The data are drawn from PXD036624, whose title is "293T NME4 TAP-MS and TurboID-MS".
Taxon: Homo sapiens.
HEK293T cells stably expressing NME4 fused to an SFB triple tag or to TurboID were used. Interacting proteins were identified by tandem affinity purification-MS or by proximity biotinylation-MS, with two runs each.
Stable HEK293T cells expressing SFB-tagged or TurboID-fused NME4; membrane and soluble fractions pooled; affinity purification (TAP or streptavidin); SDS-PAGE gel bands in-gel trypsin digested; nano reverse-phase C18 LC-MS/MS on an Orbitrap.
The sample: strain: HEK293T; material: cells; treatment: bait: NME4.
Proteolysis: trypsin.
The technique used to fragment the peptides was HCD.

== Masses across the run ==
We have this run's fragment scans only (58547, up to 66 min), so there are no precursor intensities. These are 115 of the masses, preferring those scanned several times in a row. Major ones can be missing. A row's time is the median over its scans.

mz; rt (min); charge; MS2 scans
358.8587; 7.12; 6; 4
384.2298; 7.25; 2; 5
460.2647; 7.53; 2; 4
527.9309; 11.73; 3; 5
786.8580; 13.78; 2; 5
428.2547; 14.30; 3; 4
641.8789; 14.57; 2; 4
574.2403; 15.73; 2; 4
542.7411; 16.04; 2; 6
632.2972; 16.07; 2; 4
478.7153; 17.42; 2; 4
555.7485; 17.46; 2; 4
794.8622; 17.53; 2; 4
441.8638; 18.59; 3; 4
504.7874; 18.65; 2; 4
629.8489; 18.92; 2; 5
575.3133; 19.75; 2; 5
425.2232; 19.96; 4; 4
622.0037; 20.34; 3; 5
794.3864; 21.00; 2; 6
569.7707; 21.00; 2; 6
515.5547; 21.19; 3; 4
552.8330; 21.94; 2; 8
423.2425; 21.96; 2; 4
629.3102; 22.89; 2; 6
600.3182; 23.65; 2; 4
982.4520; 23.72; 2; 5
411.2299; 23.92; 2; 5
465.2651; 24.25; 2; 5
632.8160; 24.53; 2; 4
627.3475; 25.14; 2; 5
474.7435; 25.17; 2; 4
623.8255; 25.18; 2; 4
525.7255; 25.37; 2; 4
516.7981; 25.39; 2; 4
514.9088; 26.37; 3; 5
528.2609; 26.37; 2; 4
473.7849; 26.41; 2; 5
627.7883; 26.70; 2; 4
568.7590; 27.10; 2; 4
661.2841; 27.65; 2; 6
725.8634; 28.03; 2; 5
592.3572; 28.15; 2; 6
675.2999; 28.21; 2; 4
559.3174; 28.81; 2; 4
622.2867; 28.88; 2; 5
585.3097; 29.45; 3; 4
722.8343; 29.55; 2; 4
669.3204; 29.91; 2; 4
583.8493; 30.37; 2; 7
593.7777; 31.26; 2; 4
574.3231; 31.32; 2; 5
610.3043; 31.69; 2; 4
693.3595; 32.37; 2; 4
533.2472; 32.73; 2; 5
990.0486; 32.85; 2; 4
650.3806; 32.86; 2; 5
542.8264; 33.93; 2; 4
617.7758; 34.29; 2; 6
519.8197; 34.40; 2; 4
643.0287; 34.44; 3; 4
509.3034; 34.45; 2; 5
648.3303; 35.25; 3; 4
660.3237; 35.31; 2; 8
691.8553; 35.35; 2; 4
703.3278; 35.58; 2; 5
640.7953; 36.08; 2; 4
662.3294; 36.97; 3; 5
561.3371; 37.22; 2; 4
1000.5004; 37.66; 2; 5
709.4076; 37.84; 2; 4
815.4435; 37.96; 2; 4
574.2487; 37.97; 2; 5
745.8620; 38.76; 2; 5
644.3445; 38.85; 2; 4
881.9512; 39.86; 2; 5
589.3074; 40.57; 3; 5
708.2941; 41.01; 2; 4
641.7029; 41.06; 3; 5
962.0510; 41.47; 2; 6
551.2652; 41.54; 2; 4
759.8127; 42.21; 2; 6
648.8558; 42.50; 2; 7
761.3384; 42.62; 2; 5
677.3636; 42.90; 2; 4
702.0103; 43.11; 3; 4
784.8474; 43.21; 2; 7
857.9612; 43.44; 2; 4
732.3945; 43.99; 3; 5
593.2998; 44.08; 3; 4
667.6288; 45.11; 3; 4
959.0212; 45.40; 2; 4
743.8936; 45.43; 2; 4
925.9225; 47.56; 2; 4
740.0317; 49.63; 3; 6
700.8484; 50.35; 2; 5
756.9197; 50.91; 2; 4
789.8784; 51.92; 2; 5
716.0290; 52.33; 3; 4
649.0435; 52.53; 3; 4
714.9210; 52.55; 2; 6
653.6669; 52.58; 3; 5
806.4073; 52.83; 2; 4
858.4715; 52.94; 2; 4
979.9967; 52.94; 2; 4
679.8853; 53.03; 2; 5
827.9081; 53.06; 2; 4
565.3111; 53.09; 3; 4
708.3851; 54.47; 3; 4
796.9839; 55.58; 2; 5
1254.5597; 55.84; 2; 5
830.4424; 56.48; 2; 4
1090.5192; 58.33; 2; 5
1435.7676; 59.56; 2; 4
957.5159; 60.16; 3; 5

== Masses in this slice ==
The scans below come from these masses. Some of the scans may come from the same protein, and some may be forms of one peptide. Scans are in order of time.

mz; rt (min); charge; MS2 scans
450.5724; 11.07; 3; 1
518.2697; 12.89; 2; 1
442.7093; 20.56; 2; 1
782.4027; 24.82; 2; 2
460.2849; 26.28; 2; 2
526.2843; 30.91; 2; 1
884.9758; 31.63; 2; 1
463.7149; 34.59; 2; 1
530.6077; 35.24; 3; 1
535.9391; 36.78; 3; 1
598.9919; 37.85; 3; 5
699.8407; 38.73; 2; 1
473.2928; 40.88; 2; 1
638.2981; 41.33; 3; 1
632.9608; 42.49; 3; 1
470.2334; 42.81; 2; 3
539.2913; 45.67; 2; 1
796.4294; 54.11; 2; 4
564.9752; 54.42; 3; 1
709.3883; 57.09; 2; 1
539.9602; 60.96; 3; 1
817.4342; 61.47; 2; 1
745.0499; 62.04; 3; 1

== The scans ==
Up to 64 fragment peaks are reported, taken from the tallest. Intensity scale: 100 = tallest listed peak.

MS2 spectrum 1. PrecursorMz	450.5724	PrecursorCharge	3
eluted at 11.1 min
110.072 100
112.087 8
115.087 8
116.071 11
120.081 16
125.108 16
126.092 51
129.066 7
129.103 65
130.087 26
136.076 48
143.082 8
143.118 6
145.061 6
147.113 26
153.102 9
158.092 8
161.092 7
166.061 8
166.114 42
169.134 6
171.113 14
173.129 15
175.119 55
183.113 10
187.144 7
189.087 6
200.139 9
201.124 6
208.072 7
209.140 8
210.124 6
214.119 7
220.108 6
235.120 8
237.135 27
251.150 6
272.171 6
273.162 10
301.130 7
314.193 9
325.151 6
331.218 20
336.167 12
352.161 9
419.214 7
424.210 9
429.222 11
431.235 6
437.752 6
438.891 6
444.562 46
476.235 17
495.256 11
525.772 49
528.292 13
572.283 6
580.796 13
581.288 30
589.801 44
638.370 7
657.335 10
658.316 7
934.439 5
Interpreted peaks: 112.09 immonium R-NH3, 136.08 immonium Y, 158.09 y1-NH3, 166.11 y2 2+, 175.12 y1, 214.12 internal VN, 272.17 a2, 273.16 y4 2+, 314.19 y2-NH3, 331.22 y2, 419.21 y6 2+, 429.22 y3-NH3, 444.56 parent-H2O 3+, 476.24 y7 2+, 525.77 y8 2+, 528.29 y4-NH3, 580.80 y9-H2O 2+, 581.29 y9-NH3 2+, 589.80 y9 2+, 657.34 y5-NH3, 934.44 y7-NH3
Ranking: {"K[Carbamyl]QVNYEVDRR": "low, 55%", "[Carbamyl]-KQVNYEVDRR": "very low, 30%", "another sequence or form": "very low, 15%"}
The fragments leave the site open.
Source protein: Acetyl-CoA carboxylase 1 (ACACA, Q13085)

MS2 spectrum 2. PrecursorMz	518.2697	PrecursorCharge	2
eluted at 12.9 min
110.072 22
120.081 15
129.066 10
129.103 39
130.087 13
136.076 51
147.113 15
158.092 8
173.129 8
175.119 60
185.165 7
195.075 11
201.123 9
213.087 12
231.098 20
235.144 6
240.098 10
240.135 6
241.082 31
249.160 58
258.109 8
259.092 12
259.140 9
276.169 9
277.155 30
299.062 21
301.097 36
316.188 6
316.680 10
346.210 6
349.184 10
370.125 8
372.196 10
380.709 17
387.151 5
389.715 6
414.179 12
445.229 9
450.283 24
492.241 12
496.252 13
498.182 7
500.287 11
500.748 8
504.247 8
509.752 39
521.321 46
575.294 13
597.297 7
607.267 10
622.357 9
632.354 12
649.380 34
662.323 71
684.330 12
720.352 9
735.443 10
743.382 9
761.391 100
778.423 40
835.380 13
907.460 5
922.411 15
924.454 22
Interpreted peaks: 110.07 immonium H, 129.10 y1-H2O, 130.09 y1-NH3, 136.08 immonium Y, 147.11 y1, 201.12 y2-NH3, 301.10 b2, 346.21 y4, 414.18 b3, 509.75 parent-NH3 2+, 622.36 y6, 735.44 y7
Ranking: {"M[Oxidation]H[Oxidation]LYLGAAK": "low, 50%", "another sequence or form": "low, 50%"}
Source protein: Acetyl-CoA carboxylase 1 (ACACA, Q13085) (or a close relative), if the peptide is right

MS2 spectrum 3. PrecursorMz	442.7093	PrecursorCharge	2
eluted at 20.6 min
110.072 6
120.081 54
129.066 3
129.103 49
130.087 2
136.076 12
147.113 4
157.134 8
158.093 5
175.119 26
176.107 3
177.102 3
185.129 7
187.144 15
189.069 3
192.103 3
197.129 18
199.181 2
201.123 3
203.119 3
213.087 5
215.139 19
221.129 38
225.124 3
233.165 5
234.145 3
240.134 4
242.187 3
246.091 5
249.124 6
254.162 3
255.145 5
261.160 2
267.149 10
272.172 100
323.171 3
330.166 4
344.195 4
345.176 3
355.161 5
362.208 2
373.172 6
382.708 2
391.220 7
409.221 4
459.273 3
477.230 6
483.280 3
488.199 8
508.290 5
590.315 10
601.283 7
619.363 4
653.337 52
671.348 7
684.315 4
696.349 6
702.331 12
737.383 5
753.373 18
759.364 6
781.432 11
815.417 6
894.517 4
Interpreted peaks: 120.08 immonium F, 158.09 y1-NH3, 175.12 y1, 189.07 b2, 246.09 b3, 409.22 y3, 508.29 y4, 696.35 y6, 753.37 y7
Ranking: {"MGGMVSFR": "very high, 99%"}
Source protein: Acetyl-CoA carboxylase 1 (ACACA, Q13085)

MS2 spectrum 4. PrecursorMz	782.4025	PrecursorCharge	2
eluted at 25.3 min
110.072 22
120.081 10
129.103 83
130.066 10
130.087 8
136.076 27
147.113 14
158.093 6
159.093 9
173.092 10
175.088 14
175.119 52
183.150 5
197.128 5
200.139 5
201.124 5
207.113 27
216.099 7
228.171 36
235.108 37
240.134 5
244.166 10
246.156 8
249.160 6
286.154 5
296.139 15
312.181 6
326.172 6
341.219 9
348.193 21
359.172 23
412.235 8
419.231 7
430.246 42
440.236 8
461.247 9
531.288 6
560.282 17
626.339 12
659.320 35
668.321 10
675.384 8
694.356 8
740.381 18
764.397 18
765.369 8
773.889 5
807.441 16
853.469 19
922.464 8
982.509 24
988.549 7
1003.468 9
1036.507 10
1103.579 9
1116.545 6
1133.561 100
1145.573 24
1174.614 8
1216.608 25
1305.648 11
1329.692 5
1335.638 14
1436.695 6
Interpreted peaks: 110.07 immonium H, 136.08 immonium Y, 158.09 y1-NH3, 175.12 y1, 207.11 a2, 235.11 b2, 312.18 y2, 348.19 b3, 419.23 b4, 440.24 y3, 626.34 y5, 740.38 y6, 773.89 parent-NH3 2+, 853.47 y7, 982.51 y8, 1145.57 y9, 1216.61 y10, 1329.69 y11
Ranking: {"AYIAYELNSVQHR": "very high, 99%"}
Source protein: Acetyl-CoA carboxylase 1 (ACACA, Q13085)

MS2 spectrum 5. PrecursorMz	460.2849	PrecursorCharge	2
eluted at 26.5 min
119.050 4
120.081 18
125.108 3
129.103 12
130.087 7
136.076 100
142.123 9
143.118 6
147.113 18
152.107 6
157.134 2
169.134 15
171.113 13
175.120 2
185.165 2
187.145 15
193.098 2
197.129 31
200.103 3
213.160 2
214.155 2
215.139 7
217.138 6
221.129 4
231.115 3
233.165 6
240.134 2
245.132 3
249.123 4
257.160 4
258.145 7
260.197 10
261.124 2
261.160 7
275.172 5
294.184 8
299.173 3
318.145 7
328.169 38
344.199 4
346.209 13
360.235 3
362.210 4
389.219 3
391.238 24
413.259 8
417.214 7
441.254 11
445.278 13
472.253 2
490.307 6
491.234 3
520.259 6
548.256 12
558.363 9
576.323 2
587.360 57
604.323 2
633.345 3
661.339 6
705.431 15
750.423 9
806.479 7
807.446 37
Interpreted peaks: 120.08 immonium F, 129.10 y1-H2O, 130.09 y1-NH3, 147.11 y1, 187.15 a2, 197.13 b2-H2O, 215.14 b2, 257.16 y2-H2O, 258.15 y2-NH3, 275.17 y2, 299.17 internal VAQ, 344.20 b3-H2O, 346.21 y3, 362.21 b3, 445.28 y4, 558.36 y5, 705.43 y6, 806.48 y7
Ranking: {"LTFLVAQK": "very high, 99%"}
Source protein: Acetyl-CoA carboxylase 1 (ACACA, Q13085)

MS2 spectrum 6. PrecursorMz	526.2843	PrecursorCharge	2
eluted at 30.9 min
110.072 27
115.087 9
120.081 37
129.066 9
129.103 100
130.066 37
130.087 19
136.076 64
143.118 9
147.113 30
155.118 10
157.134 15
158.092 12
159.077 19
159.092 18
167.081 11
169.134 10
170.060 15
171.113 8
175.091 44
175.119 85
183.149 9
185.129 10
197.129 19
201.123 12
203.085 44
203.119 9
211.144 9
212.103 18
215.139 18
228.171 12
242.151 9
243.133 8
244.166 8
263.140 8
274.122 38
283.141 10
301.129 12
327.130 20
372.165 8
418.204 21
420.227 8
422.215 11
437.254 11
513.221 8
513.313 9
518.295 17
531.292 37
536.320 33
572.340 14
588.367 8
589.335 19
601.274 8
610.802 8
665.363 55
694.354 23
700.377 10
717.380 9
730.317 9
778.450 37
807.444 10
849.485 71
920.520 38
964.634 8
Interpreted peaks: 136.08 immonium Y, 158.09 y1-NH3, 175.09 a2, 175.12 y1, 203.09 b2, 274.12 b3, 420.23 y3-NH3, 437.25 y3, 536.32 y4, 665.36 y5, 778.45 y6, 849.49 y7, 920.52 y8
Ranking: {"MAALEVYVR": "very high, 99%"}
Source protein: Acetyl-CoA carboxylase 1 (ACACA, Q13085)

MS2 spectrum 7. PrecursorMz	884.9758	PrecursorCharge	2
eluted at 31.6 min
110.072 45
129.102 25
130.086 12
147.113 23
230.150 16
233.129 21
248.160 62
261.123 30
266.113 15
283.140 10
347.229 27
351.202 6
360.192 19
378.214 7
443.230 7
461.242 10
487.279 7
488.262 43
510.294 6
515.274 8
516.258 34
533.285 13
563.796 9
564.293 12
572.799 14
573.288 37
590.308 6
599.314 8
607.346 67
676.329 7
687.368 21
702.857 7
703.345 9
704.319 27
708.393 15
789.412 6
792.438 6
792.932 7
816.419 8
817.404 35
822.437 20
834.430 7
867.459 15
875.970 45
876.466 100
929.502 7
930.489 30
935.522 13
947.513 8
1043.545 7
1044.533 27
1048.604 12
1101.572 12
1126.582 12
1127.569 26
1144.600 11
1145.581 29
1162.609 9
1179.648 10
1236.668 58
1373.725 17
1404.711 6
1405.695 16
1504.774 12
Interpreted peaks: 110.07 immonium H, 129.10 y1-H2O, 130.09 y1-NH3, 147.11 y1, 230.15 y2-H2O, 233.13 internal PY-CO, 248.16 y2, 261.12 internal PY, 266.11 b3-NH3, 283.14 b3, 347.23 y3, 360.19 internal PYV, 378.21 b4-H2O, 461.24 internal TPYV, 510.29 y4, 515.27 b5-H2O, 516.26 b5-NH3, 533.29 b5, 572.80 b11-H2O 2+, 590.31 b6, 607.35 y5, 687.37 y12 2+, 702.86 b13-H2O 2+, 704.32 b7-NH3, 708.39 y6, 792.44 y14 2+, 792.93 y14 2+ 13C, 816.42 b8-H2O, 817.40 b8-NH3, 822.44 y7, 834.43 b8, 875.97 parent-H2O 2+, 876.47 parent-NH3 2+, 929.50 b9-H2O, 930.49 b9-NH3, 935.52 y8, 947.51 b9, 1043.55 b10-H2O, 1044.53 b10-NH3, 1048.60 y9, 1144.60 b11-H2O, 1145.58 b11-NH3, 1162.61 b11, 1179.65 y10, 1236.67 y11, 1373.73 y12, 1404.71 b13-H2O, 1405.70 b13-NH3, 1504.77 b14-NH3
Ranking: {"QGPLHGMLINTPYVTK": "very high, 99%"}
Source protein: Acetyl-CoA carboxylase 1 (ACACA, Q13085)

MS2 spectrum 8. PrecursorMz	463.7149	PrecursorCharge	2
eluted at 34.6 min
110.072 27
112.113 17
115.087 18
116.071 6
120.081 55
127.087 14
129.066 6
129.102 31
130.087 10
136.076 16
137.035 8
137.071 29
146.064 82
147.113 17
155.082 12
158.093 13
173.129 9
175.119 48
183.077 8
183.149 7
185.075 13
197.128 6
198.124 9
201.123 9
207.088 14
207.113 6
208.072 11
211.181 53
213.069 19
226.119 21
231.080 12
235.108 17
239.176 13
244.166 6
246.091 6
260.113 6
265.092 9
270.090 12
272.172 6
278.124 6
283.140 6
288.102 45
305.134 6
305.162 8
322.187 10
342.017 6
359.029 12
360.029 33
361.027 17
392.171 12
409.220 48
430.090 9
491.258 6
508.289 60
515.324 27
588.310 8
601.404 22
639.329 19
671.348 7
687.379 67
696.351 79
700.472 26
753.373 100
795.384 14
Relative to scan 3, this peptide measures about 42.01 Da heavier. Shared peaks include that scan's y1, y3, y4, y6 and y7. Shifted by that mass: scan 3's b2 to 231.08, b3 to 288.10.
Interpreted peaks: 120.08 immonium F, 146.06 a1, 158.09 y1-NH3, 175.12 y1, 207.11 internal SF-CO, 213.07 b2-H2O, 231.08 b2, 235.11 internal SF, 246.09 internal GGM, 270.09 b3-H2O, 288.10 b3, 305.16 y2-NH3, 322.19 y2, 409.22 y3, 491.26 y4-NH3, 508.29 y4, 639.33 y5, 696.35 y6, 753.37 y7
Ranking: {"[Acetyl]-MGGMVSFR": "high, 85%", "another sequence or form": "very low, 15%"}
Source protein: Acetyl-CoA carboxylase 1 (ACACA, Q13085)

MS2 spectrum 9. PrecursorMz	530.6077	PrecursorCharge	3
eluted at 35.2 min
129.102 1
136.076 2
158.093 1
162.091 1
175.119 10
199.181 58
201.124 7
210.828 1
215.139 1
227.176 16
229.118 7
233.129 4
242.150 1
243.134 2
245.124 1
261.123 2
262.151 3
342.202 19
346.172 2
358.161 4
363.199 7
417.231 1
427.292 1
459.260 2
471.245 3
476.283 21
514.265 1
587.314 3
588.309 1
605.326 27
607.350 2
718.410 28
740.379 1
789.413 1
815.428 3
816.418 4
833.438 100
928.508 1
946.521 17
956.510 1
Interpreted peaks: 136.08 immonium Y, 158.09 y1-NH3, 175.12 y1, 233.13 a2, 261.12 b2, 740.38 y6
Ranking: {"[Delta:H(2)C(2)]-AYIAYELNSVQHR": "very low, 15%", "DLESQAGSLVESKAR": "very low, 10%", "another sequence or form": "moderate, 75%"}
The fragments do not clearly separate these candidates.
Source protein: Acetyl-CoA carboxylase 1 (ACACA, Q13085), if the peptide is right

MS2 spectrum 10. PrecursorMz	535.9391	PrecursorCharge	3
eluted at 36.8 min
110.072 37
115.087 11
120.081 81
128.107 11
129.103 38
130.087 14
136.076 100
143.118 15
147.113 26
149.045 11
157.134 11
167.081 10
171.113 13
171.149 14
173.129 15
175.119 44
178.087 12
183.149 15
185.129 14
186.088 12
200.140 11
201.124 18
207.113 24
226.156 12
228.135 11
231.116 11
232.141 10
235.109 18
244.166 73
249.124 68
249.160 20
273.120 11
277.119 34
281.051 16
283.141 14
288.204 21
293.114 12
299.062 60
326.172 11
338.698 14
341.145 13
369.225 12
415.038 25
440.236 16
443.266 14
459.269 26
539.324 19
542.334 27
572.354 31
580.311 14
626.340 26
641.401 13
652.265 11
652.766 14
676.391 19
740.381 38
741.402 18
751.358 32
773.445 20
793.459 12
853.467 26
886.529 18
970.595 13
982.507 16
Compared with scan 4, the neutral mass is about 42.01 Da heavier. Shared peaks include that scan's y1, y3, y5, y6, y7 and y8. Moved by the same mass: scan 4's b2 to 277.12.
Interpreted peaks: 110.07 immonium H, 136.08 immonium Y, 175.12 y1, 249.12 a2, 277.12 b2, 440.24 y3, 626.34 y5, 740.38 y6, 853.47 y7, 982.51 y8
Ranking: {"[Acetyl]-AYIAYELNSVQHR": "moderate, 75%", "another sequence or form": "very low, 25%"}
Source protein: Acetyl-CoA carboxylase 1 (ACACA, Q13085), if the peptide is right

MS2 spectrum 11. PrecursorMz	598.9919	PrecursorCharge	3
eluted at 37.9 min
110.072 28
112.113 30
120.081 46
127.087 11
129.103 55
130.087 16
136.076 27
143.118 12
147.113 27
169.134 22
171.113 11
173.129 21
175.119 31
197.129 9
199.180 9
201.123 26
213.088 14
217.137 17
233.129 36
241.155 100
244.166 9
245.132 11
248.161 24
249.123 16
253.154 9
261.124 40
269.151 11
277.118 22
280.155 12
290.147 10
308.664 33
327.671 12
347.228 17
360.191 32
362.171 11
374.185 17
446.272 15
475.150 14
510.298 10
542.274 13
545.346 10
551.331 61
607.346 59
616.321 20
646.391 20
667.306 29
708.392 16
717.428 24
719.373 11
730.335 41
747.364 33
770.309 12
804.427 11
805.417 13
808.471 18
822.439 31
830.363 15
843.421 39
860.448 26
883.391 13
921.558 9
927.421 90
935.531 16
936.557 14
Relative to scan 7, the neutral mass is about 26.02 Da heavier. Shared peaks include that scan's y1, y2, y3, y4, y5, y6, y7 and y8. Moved by the same mass: that scan's b6 to 616.32, b8 to 860.45.
Interpreted peaks: 110.07 immonium H, 127.09 a1, 129.10 y1-H2O, 130.09 y1-NH3, 136.08 immonium Y, 147.11 y1, 248.16 y2, 280.16 b5 2+, 308.66 b6 2+, 347.23 y3, 360.19 internal PYV, 362.17 internal TPY, 374.19 b7 2+, 510.30 y4, 542.27 b5-NH3, 607.35 y5, 616.32 b6, 708.39 y6, 730.34 b7-NH3, 747.36 b7, 804.43 y7-H2O, 805.42 y7-NH3, 822.44 y7, 843.42 b8-NH3, 860.45 b8, 935.53 y8
Ranking: {"[Delta:H(2)C(2)]-QGPLHGMLINTPYVTK": "moderate, 75%", "another sequence or form": "very low, 25%"}
Source protein: Acetyl-CoA carboxylase 1 (ACACA, Q13085), if the peptide is right

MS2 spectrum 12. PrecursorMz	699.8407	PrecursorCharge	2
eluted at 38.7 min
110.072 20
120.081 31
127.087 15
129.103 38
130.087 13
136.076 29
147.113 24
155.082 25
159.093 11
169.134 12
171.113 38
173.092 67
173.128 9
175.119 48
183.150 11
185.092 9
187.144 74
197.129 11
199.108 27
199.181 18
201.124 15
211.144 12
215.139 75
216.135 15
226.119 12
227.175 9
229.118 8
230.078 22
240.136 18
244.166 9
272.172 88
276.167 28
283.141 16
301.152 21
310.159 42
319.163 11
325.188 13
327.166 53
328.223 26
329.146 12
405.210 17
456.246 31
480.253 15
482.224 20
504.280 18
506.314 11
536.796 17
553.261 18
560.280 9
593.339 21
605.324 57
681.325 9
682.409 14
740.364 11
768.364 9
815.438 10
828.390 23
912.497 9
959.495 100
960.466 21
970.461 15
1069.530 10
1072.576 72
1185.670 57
Interpreted peaks: 120.08 immonium F, 129.10 y1-H2O, 130.09 y1-NH3, 136.08 immonium Y, 147.11 y1, 171.11 a2, 199.11 b2, 301.15 y3-H2O, 319.16 y3, 327.17 b3, 482.22 y4, 553.26 y5, 681.33 y6, 828.39 y7
Ranking: {"[Delta:H(2)C(2)]-TAQIMFQAYGDK": "very low, 25%", "another sequence or form": "moderate, 75%"}
Source protein: Acetyl-CoA carboxylase 1 (ACACA, Q13085), if the peptide is right

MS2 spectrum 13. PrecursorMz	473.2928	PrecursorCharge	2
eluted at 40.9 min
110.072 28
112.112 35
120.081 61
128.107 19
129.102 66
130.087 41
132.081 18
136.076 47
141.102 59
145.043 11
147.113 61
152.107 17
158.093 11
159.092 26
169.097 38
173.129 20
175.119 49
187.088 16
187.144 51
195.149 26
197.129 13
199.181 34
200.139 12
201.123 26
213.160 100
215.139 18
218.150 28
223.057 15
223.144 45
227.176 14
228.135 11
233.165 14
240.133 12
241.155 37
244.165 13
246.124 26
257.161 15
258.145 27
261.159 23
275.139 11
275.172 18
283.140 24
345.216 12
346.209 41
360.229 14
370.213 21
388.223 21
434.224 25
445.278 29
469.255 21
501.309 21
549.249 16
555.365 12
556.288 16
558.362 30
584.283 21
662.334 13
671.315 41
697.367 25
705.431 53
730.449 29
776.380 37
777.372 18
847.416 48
Compared with scan 5, this peptide measures about 26.02 Da heavier. Shared peaks include that scan's y1, y2, y3, y4, y5 and y6. Moved by the same mass: that scan's b2 to 241.16, b3 to 388.22.
Interpreted peaks: 112.11 a1, 120.08 immonium F, 129.10 y1-H2O, 130.09 y1-NH3, 147.11 y1, 213.16 a2, 223.14 y4 2+, 241.16 b2, 257.16 y2-H2O, 258.15 y2-NH3, 275.17 y2, 346.21 y3, 360.23 a3, 370.21 b3-H2O, 388.22 b3, 445.28 y4, 501.31 b4, 558.36 y5, 705.43 y6
Ranking: {"[Delta:H(2)C(2)]-LTFLVAQK": "high, 85%", "another sequence or form": "very low, 15%"}
Source protein: Acetyl-CoA carboxylase 1 (ACACA, Q13085)

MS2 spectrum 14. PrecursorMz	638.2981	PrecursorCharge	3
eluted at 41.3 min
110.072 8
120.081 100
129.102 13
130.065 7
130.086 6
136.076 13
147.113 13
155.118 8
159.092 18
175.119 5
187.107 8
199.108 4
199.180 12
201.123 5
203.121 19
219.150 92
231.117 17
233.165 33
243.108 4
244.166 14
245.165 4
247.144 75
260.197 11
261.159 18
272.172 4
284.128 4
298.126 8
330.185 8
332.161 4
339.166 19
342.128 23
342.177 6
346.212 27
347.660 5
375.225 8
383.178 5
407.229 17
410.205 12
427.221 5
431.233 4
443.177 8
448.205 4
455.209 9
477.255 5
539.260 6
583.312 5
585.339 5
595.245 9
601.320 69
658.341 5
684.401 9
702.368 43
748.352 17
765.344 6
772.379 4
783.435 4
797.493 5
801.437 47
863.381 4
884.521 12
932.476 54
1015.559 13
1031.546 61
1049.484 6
Interpreted peaks: 110.07 immonium H, 120.08 immonium F, 129.10 y1-H2O, 130.09 y1-NH3, 136.08 immonium Y, 147.11 y1, 159.09 immonium W, 298.13 b4 2+, 342.13 internal DPE, 347.66 b5 2+, 383.18 b6 2+, 407.23 y3, 595.25 b4, 748.35 y6, 765.34 b6, 863.38 y7
Ranking: {"[Acetyl]-HMFHVAWVDPEDPYK": "very low, 25%", "another sequence or form": "moderate, 75%"}
Source protein: Acetyl-CoA carboxylase 1 (ACACA, Q13085), if the peptide is right

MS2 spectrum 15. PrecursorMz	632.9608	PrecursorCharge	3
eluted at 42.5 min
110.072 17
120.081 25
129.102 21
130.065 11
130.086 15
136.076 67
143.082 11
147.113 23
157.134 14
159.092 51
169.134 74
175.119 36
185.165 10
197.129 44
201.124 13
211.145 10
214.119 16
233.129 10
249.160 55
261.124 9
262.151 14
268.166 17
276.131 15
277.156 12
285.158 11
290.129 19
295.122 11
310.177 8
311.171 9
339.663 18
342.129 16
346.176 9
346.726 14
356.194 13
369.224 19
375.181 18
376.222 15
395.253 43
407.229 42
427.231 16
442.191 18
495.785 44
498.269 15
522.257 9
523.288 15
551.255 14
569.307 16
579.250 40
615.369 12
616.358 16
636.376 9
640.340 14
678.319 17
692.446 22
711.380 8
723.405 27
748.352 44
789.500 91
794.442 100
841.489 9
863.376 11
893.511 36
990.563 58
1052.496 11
Interpreted peaks: 110.07 immonium H, 120.08 immonium F, 129.10 y1-H2O, 130.09 y1-NH3, 136.08 immonium Y, 147.11 y1, 159.09 immonium W, 290.13 b4 2+, 295.12 b2, 310.18 y2, 339.66 b5 2+, 342.13 internal DPE, 375.18 b6 2+, 407.23 y3, 442.19 b3, 522.26 y4, 551.26 a4, 579.25 b4, 678.32 b5, 748.35 y6, 863.38 y7
Ranking: {"[Delta:H(2)C(2)]-HMFHVAWVDPEDPYK": "high, 85%", "another sequence or form": "very low, 15%"}
Source protein: Acetyl-CoA carboxylase 1 (ACACA, Q13085)

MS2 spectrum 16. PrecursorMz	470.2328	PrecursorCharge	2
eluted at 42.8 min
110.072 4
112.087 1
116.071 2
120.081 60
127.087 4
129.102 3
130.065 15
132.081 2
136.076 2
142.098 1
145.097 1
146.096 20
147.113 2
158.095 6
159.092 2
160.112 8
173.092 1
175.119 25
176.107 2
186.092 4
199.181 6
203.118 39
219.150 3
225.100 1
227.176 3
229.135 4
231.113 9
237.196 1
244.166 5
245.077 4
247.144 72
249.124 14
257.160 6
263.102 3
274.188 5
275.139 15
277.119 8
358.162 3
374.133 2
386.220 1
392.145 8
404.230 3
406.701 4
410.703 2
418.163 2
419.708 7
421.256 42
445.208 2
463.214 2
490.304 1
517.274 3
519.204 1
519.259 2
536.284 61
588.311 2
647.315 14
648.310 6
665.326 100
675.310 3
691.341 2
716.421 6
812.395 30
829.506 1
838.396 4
Interpreted peaks: 112.09 immonium R-NH3, 120.08 immonium F, 158.10 y1-NH3, 175.12 y1, 245.08 internal ED, 247.14 a2, 249.12 internal FE-CO, 257.16 y2-NH3, 263.10 internal DF, 274.19 y2, 275.14 b2, 277.12 internal FE, 374.13 internal FED-H2O, 392.15 internal FED, 404.23 y3-NH3, 406.70 y6 2+, 421.26 y3, 519.20 b4, 519.26 y4-NH3, 536.28 y4, 647.32 y5-H2O, 665.33 y5, 812.40 y6
Ranking: {"[Delta:H(2)C(2)]-TFEDFVR": "high, 85%", "another sequence or form": "very low, 15%"}
Source protein: Acetyl-CoA carboxylase 1 (ACACA, Q13085)

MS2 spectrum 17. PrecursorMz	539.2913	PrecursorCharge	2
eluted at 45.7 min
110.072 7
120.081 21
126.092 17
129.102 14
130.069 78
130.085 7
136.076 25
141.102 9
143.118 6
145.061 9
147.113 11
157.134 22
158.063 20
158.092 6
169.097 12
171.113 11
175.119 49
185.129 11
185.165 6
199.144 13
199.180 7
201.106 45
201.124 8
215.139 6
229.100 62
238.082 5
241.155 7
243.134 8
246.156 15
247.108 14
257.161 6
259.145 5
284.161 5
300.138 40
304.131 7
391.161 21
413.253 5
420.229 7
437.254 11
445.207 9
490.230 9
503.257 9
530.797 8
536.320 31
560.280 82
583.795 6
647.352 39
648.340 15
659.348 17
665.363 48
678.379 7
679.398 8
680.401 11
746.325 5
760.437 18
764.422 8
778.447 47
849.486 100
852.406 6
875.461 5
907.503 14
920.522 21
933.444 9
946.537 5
Relative to scan 6, the neutral mass is about 26.01 Da heavier. The peaks in common include that scan's y1, y3, y4, y5, y6, y7 and y8. Moved by the same mass: scan 6's b2 to 229.10, b3 to 300.14.
Interpreted peaks: 130.07 a1, 136.08 immonium Y, 157.13 internal AL-CO, 158.06 b1, 158.09 y1-NH3, 175.12 y1, 185.13 internal AL, 201.11 a2, 215.14 internal LE-CO, 229.10 b2, 243.13 internal LE, 257.16 y2-NH3, 300.14 b3, 420.23 y3-NH3, 437.25 y3, 536.32 y4, 647.35 y5-H2O, 648.34 y5-NH3, 665.36 y5, 760.44 y6-H2O, 778.45 y6, 849.49 y7, 920.52 y8
Ranking: {"[Delta:H(2)C(2)]-MAALEVYVR": "high, 90%"}
Source protein: Acetyl-CoA carboxylase 1 (ACACA, Q13085)

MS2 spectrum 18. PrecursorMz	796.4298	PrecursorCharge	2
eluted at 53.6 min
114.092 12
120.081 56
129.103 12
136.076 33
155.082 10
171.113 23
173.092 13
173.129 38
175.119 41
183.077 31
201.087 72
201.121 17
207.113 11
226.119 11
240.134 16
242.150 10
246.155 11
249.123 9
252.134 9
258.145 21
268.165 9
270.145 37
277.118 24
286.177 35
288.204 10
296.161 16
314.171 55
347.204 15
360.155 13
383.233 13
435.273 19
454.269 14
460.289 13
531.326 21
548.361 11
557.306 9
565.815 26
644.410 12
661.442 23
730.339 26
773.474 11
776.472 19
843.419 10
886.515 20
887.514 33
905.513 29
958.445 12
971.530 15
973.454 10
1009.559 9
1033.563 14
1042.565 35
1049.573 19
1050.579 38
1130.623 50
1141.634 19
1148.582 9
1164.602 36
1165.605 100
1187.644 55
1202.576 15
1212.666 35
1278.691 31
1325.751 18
Interpreted peaks: 120.08 immonium F, 171.11 b2, 175.12 y1, 240.13 b3-H2O, 258.15 b3, 288.20 y2, 435.27 y3, 531.33 y4-NH3, 548.36 y4, 557.31 y9-NH3 2+, 565.82 y9 2+, 644.41 y5-NH3, 661.44 y5, 776.47 y6, 905.51 y7, 1033.56 y8, 1130.62 y9, 1187.64 y10
Ranking: {"IGSFGPQEDLLFLR": "very high, 99%"}
Source protein: Acetyl-CoA carboxylase 1 (ACACA, Q13085)

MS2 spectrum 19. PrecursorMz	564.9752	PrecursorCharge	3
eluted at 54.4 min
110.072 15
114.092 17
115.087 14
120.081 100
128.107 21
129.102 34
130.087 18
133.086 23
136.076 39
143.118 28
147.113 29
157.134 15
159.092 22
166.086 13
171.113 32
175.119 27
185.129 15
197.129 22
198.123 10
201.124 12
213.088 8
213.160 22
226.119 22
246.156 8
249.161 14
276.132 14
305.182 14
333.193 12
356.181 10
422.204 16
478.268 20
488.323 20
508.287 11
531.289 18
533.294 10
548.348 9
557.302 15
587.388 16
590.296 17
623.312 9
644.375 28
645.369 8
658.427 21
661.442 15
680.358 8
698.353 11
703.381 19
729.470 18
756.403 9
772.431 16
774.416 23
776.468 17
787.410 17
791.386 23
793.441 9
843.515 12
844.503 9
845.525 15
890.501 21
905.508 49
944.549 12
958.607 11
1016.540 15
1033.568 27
Interpreted peaks: 110.07 immonium H, 120.08 immonium F, 175.12 y1, 422.20 b3, 531.29 y4, 590.30 b5, 644.38 y5, 703.38 b6, 756.40 b7-H2O, 772.43 y6, 774.42 b7
Ranking: {"[Acetyl]-HLEPALAFQLELNR": "high, 85%", "another sequence or form": "very low, 15%"}
Source protein: Acetyl-CoA carboxylase 1 (ACACA, Q13085) (or a close relative)

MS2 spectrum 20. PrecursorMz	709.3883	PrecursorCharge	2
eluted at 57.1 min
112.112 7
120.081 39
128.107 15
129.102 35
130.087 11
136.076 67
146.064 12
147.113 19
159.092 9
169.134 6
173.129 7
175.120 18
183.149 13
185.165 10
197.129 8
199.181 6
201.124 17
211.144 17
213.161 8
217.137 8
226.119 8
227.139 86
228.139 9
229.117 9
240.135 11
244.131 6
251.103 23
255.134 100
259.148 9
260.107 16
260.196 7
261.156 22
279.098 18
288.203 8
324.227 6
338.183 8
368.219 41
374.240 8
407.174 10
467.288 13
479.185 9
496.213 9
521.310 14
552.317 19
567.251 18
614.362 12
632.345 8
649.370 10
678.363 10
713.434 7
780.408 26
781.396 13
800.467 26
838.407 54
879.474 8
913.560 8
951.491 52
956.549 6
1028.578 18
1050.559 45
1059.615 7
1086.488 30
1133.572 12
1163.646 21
Interpreted peaks: 136.08 immonium Y, 175.12 y1, 185.17 internal IV-CO, 201.12 internal DI-CO, 213.16 internal IV, 227.14 a2, 229.12 internal DI, 255.13 b2, 338.18 y2, 368.22 b3, 467.29 b4, 552.32 y4, 838.41 y7, 951.49 y8, 1050.56 y9, 1163.65 y10
Ranking: {"[Delta:H(2)C(2)]-DIIVIGNDITYR": "high, 85%", "another sequence or form": "very low, 15%"}
Source protein: Acetyl-CoA carboxylase 1 (ACACA, Q13085)

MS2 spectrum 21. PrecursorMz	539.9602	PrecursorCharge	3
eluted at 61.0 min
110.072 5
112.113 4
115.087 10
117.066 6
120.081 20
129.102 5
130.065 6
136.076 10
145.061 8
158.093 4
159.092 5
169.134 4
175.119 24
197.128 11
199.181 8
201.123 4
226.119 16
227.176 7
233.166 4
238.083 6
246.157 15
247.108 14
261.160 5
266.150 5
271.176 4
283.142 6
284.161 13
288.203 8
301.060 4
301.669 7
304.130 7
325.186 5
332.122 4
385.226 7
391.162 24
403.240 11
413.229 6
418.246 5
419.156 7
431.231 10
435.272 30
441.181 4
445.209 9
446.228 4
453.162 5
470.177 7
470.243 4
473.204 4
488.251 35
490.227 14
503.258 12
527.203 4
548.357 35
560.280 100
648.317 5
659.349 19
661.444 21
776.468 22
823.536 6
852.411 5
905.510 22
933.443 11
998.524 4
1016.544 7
Compared with scan 18, this peptide measures about 26.01 Da heavier. Recurring here: scan 18's y1, y2, y3, y4, y5, y6 and y7. Moved by the same mass: that scan's b2 to 197.13, b3 to 284.16.
Interpreted peaks: 112.11 a1, 117.07 internal GS-CO, 120.08 immonium F, 145.06 internal GS, 158.09 y1-NH3, 169.13 a2, 175.12 y1, 197.13 b2, 199.18 internal LL-CO, 226.12 internal PQ, 227.18 internal LL, 233.17 internal LF-CO, 261.16 internal LF, 266.15 b3-H2O, 271.18 y2-NH3, 283.14 internal GPQ, 284.16 b3, 288.20 y2, 418.25 y3-NH3, 431.23 b4, 435.27 y3, 470.24 b5-H2O, 488.25 b5, 548.36 y4, 659.35 y11-NH3 2+, 661.44 y5, 776.47 y6, 905.51 y7, 1016.54 y8-NH3
Ranking: {"[Delta:H(2)C(2)]-IGSFGPQEDLLFLR": "high, 85%", "another sequence or form": "very low, 15%"}
Source protein: Acetyl-CoA carboxylase 1 (ACACA, Q13085)

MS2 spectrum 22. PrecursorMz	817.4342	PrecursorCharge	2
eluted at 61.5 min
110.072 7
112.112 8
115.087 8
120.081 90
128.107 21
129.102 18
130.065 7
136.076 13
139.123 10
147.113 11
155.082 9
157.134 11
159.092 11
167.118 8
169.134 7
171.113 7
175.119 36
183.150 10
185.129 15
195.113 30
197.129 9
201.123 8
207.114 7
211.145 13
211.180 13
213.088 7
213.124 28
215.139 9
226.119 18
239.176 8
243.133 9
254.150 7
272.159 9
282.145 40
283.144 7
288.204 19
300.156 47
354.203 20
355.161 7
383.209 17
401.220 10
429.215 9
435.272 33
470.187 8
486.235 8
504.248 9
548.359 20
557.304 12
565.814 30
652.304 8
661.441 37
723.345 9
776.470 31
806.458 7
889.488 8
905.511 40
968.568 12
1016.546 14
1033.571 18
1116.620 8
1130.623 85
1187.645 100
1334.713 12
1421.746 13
Against scan 18, the neutral mass is about 42.01 Da heavier. Recurring here: that scan's y4, y5, y6, y7, y8, y9, y9 2+ and y10. Shifted by that mass: that scan's b2 to 213.12, b3 to 300.16.
Interpreted peaks: 120.08 immonium F, 128.11 a1, 155.08 internal GP, 175.12 y1, 185.13 a2, 195.11 b2-H2O, 213.12 b2, 226.12 internal PQ, 272.16 a3, 282.15 b3-H2O, 288.20 y2, 300.16 b3, 355.16 internal PQE, 429.22 b4-H2O, 435.27 y3, 470.19 internal PQED, 486.24 b5-H2O, 504.25 b5, 548.36 y4, 557.30 y9-NH3 2+, 565.81 y9 2+, 661.44 y5, 776.47 y6, 905.51 y7, 1016.55 y8-NH3, 1033.57 y8, 1130.62 y9, 1187.65 y10, 1334.71 y11, 1421.75 y12
Ranking: {"[Acetyl]-IGSFGPQEDLLFLR": "high, 85%", "another sequence or form": "very low, 15%"}
Source protein: Acetyl-CoA carboxylase 1 (ACACA, Q13085)

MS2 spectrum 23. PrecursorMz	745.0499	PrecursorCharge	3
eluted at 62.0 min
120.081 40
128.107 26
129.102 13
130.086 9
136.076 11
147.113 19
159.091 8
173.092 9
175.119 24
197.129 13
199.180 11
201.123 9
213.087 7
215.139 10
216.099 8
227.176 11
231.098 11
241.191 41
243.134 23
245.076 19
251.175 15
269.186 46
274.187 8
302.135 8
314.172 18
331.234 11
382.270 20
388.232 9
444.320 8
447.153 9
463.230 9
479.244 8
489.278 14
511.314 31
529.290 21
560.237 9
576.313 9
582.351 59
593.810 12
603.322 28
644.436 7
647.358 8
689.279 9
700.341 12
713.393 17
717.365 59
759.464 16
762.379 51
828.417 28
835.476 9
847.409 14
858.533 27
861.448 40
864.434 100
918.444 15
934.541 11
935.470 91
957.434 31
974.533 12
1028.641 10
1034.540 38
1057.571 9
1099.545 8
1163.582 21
Interpreted peaks: 120.08 immonium F, 128.11 a1, 175.12 y1, 199.18 internal LL-CO, 215.14 internal LE-CO, 216.10 internal NT, 227.18 internal LL, 241.19 a2, 243.13 internal LE, 245.08 internal DE, 251.18 b2-H2O, 269.19 b2, 274.19 y2, 314.17 internal LEA, 382.27 b3, 388.23 y3, 447.15 internal EAMD, 489.28 y4, 511.31 b4, 582.35 b5, 603.32 y5, 700.34 y6-NH3, 713.39 b6, 717.37 y6, 828.42 b7, 847.41 y7-NH3, 864.43 y7, 918.44 y8-NH3, 935.47 y8, 1034.54 y9, 1163.58 y10
Ranking: {"[Acetyl]-LLLEAMDELEVAFNNTNVR": "high, 90%"}
Source protein: Acetyl-CoA carboxylase 1 (ACACA, Q13085)

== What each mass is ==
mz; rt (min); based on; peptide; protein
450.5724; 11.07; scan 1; K[Carbamyl]QVNYEVDRR (site uncertain); ACACA
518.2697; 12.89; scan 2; M[Oxidation]H[Oxidation]LYLGAAK (only a guess); ACACA (or a close relative), if the peptide is right
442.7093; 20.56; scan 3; MGGMVSFR; ACACA
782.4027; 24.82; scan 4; AYIAYELNSVQHR; ACACA
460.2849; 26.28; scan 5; LTFLVAQK; ACACA
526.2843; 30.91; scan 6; MAALEVYVR; ACACA
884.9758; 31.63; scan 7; QGPLHGMLINTPYVTK; ACACA
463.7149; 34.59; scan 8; [Acetyl]-MGGMVSFR; ACACA
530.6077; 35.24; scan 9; [Delta:H(2)C(2)]-AYIAYELNSVQHR (only a guess); ACACA, if the peptide is right
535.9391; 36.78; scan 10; [Acetyl]-AYIAYELNSVQHR (uncertain); ACACA, if the peptide is right
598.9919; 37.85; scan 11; [Delta:H(2)C(2)]-QGPLHGMLINTPYVTK (uncertain); ACACA, if the peptide is right
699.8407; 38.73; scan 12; [Delta:H(2)C(2)]-TAQIMFQAYGDK (only a guess); ACACA, if the peptide is right
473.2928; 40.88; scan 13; [Delta:H(2)C(2)]-LTFLVAQK; ACACA
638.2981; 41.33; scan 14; [Acetyl]-HMFHVAWVDPEDPYK (only a guess); ACACA, if the peptide is right
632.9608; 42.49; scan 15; [Delta:H(2)C(2)]-HMFHVAWVDPEDPYK; ACACA
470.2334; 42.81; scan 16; [Delta:H(2)C(2)]-TFEDFVR; ACACA
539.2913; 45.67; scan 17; [Delta:H(2)C(2)]-MAALEVYVR; ACACA
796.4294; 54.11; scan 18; IGSFGPQEDLLFLR; ACACA
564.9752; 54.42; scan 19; [Acetyl]-HLEPALAFQLELNR; ACACA (or a close relative)
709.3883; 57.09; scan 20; [Delta:H(2)C(2)]-DIIVIGNDITYR; ACACA
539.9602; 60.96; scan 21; [Delta:H(2)C(2)]-IGSFGPQEDLLFLR; ACACA
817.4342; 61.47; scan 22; [Acetyl]-IGSFGPQEDLLFLR; ACACA
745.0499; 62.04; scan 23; [Acetyl]-LLLEAMDELEVAFNNTNVR; ACACA

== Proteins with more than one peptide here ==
- Scans 1, 3, 4, 5, 6, 7, 8, 13, 15, 16, 17, 18, 19, 20, 21, 22 and 23: 12 peptides of Acetyl-CoA carboxylase 1 (ACACA, Q13085). These scans cover residues 1147-1155, 1157-1169, 1233-1247, 1327-1334, 1338-1347, 1372-1385, 1449-1467, 1565-1580, 1676-1701 and 1732-1746 of its 2346 residues. 1 of the peptides could also come from a close relative. Scans 2, 9, 10, 11, 12 and 14 may belong here too.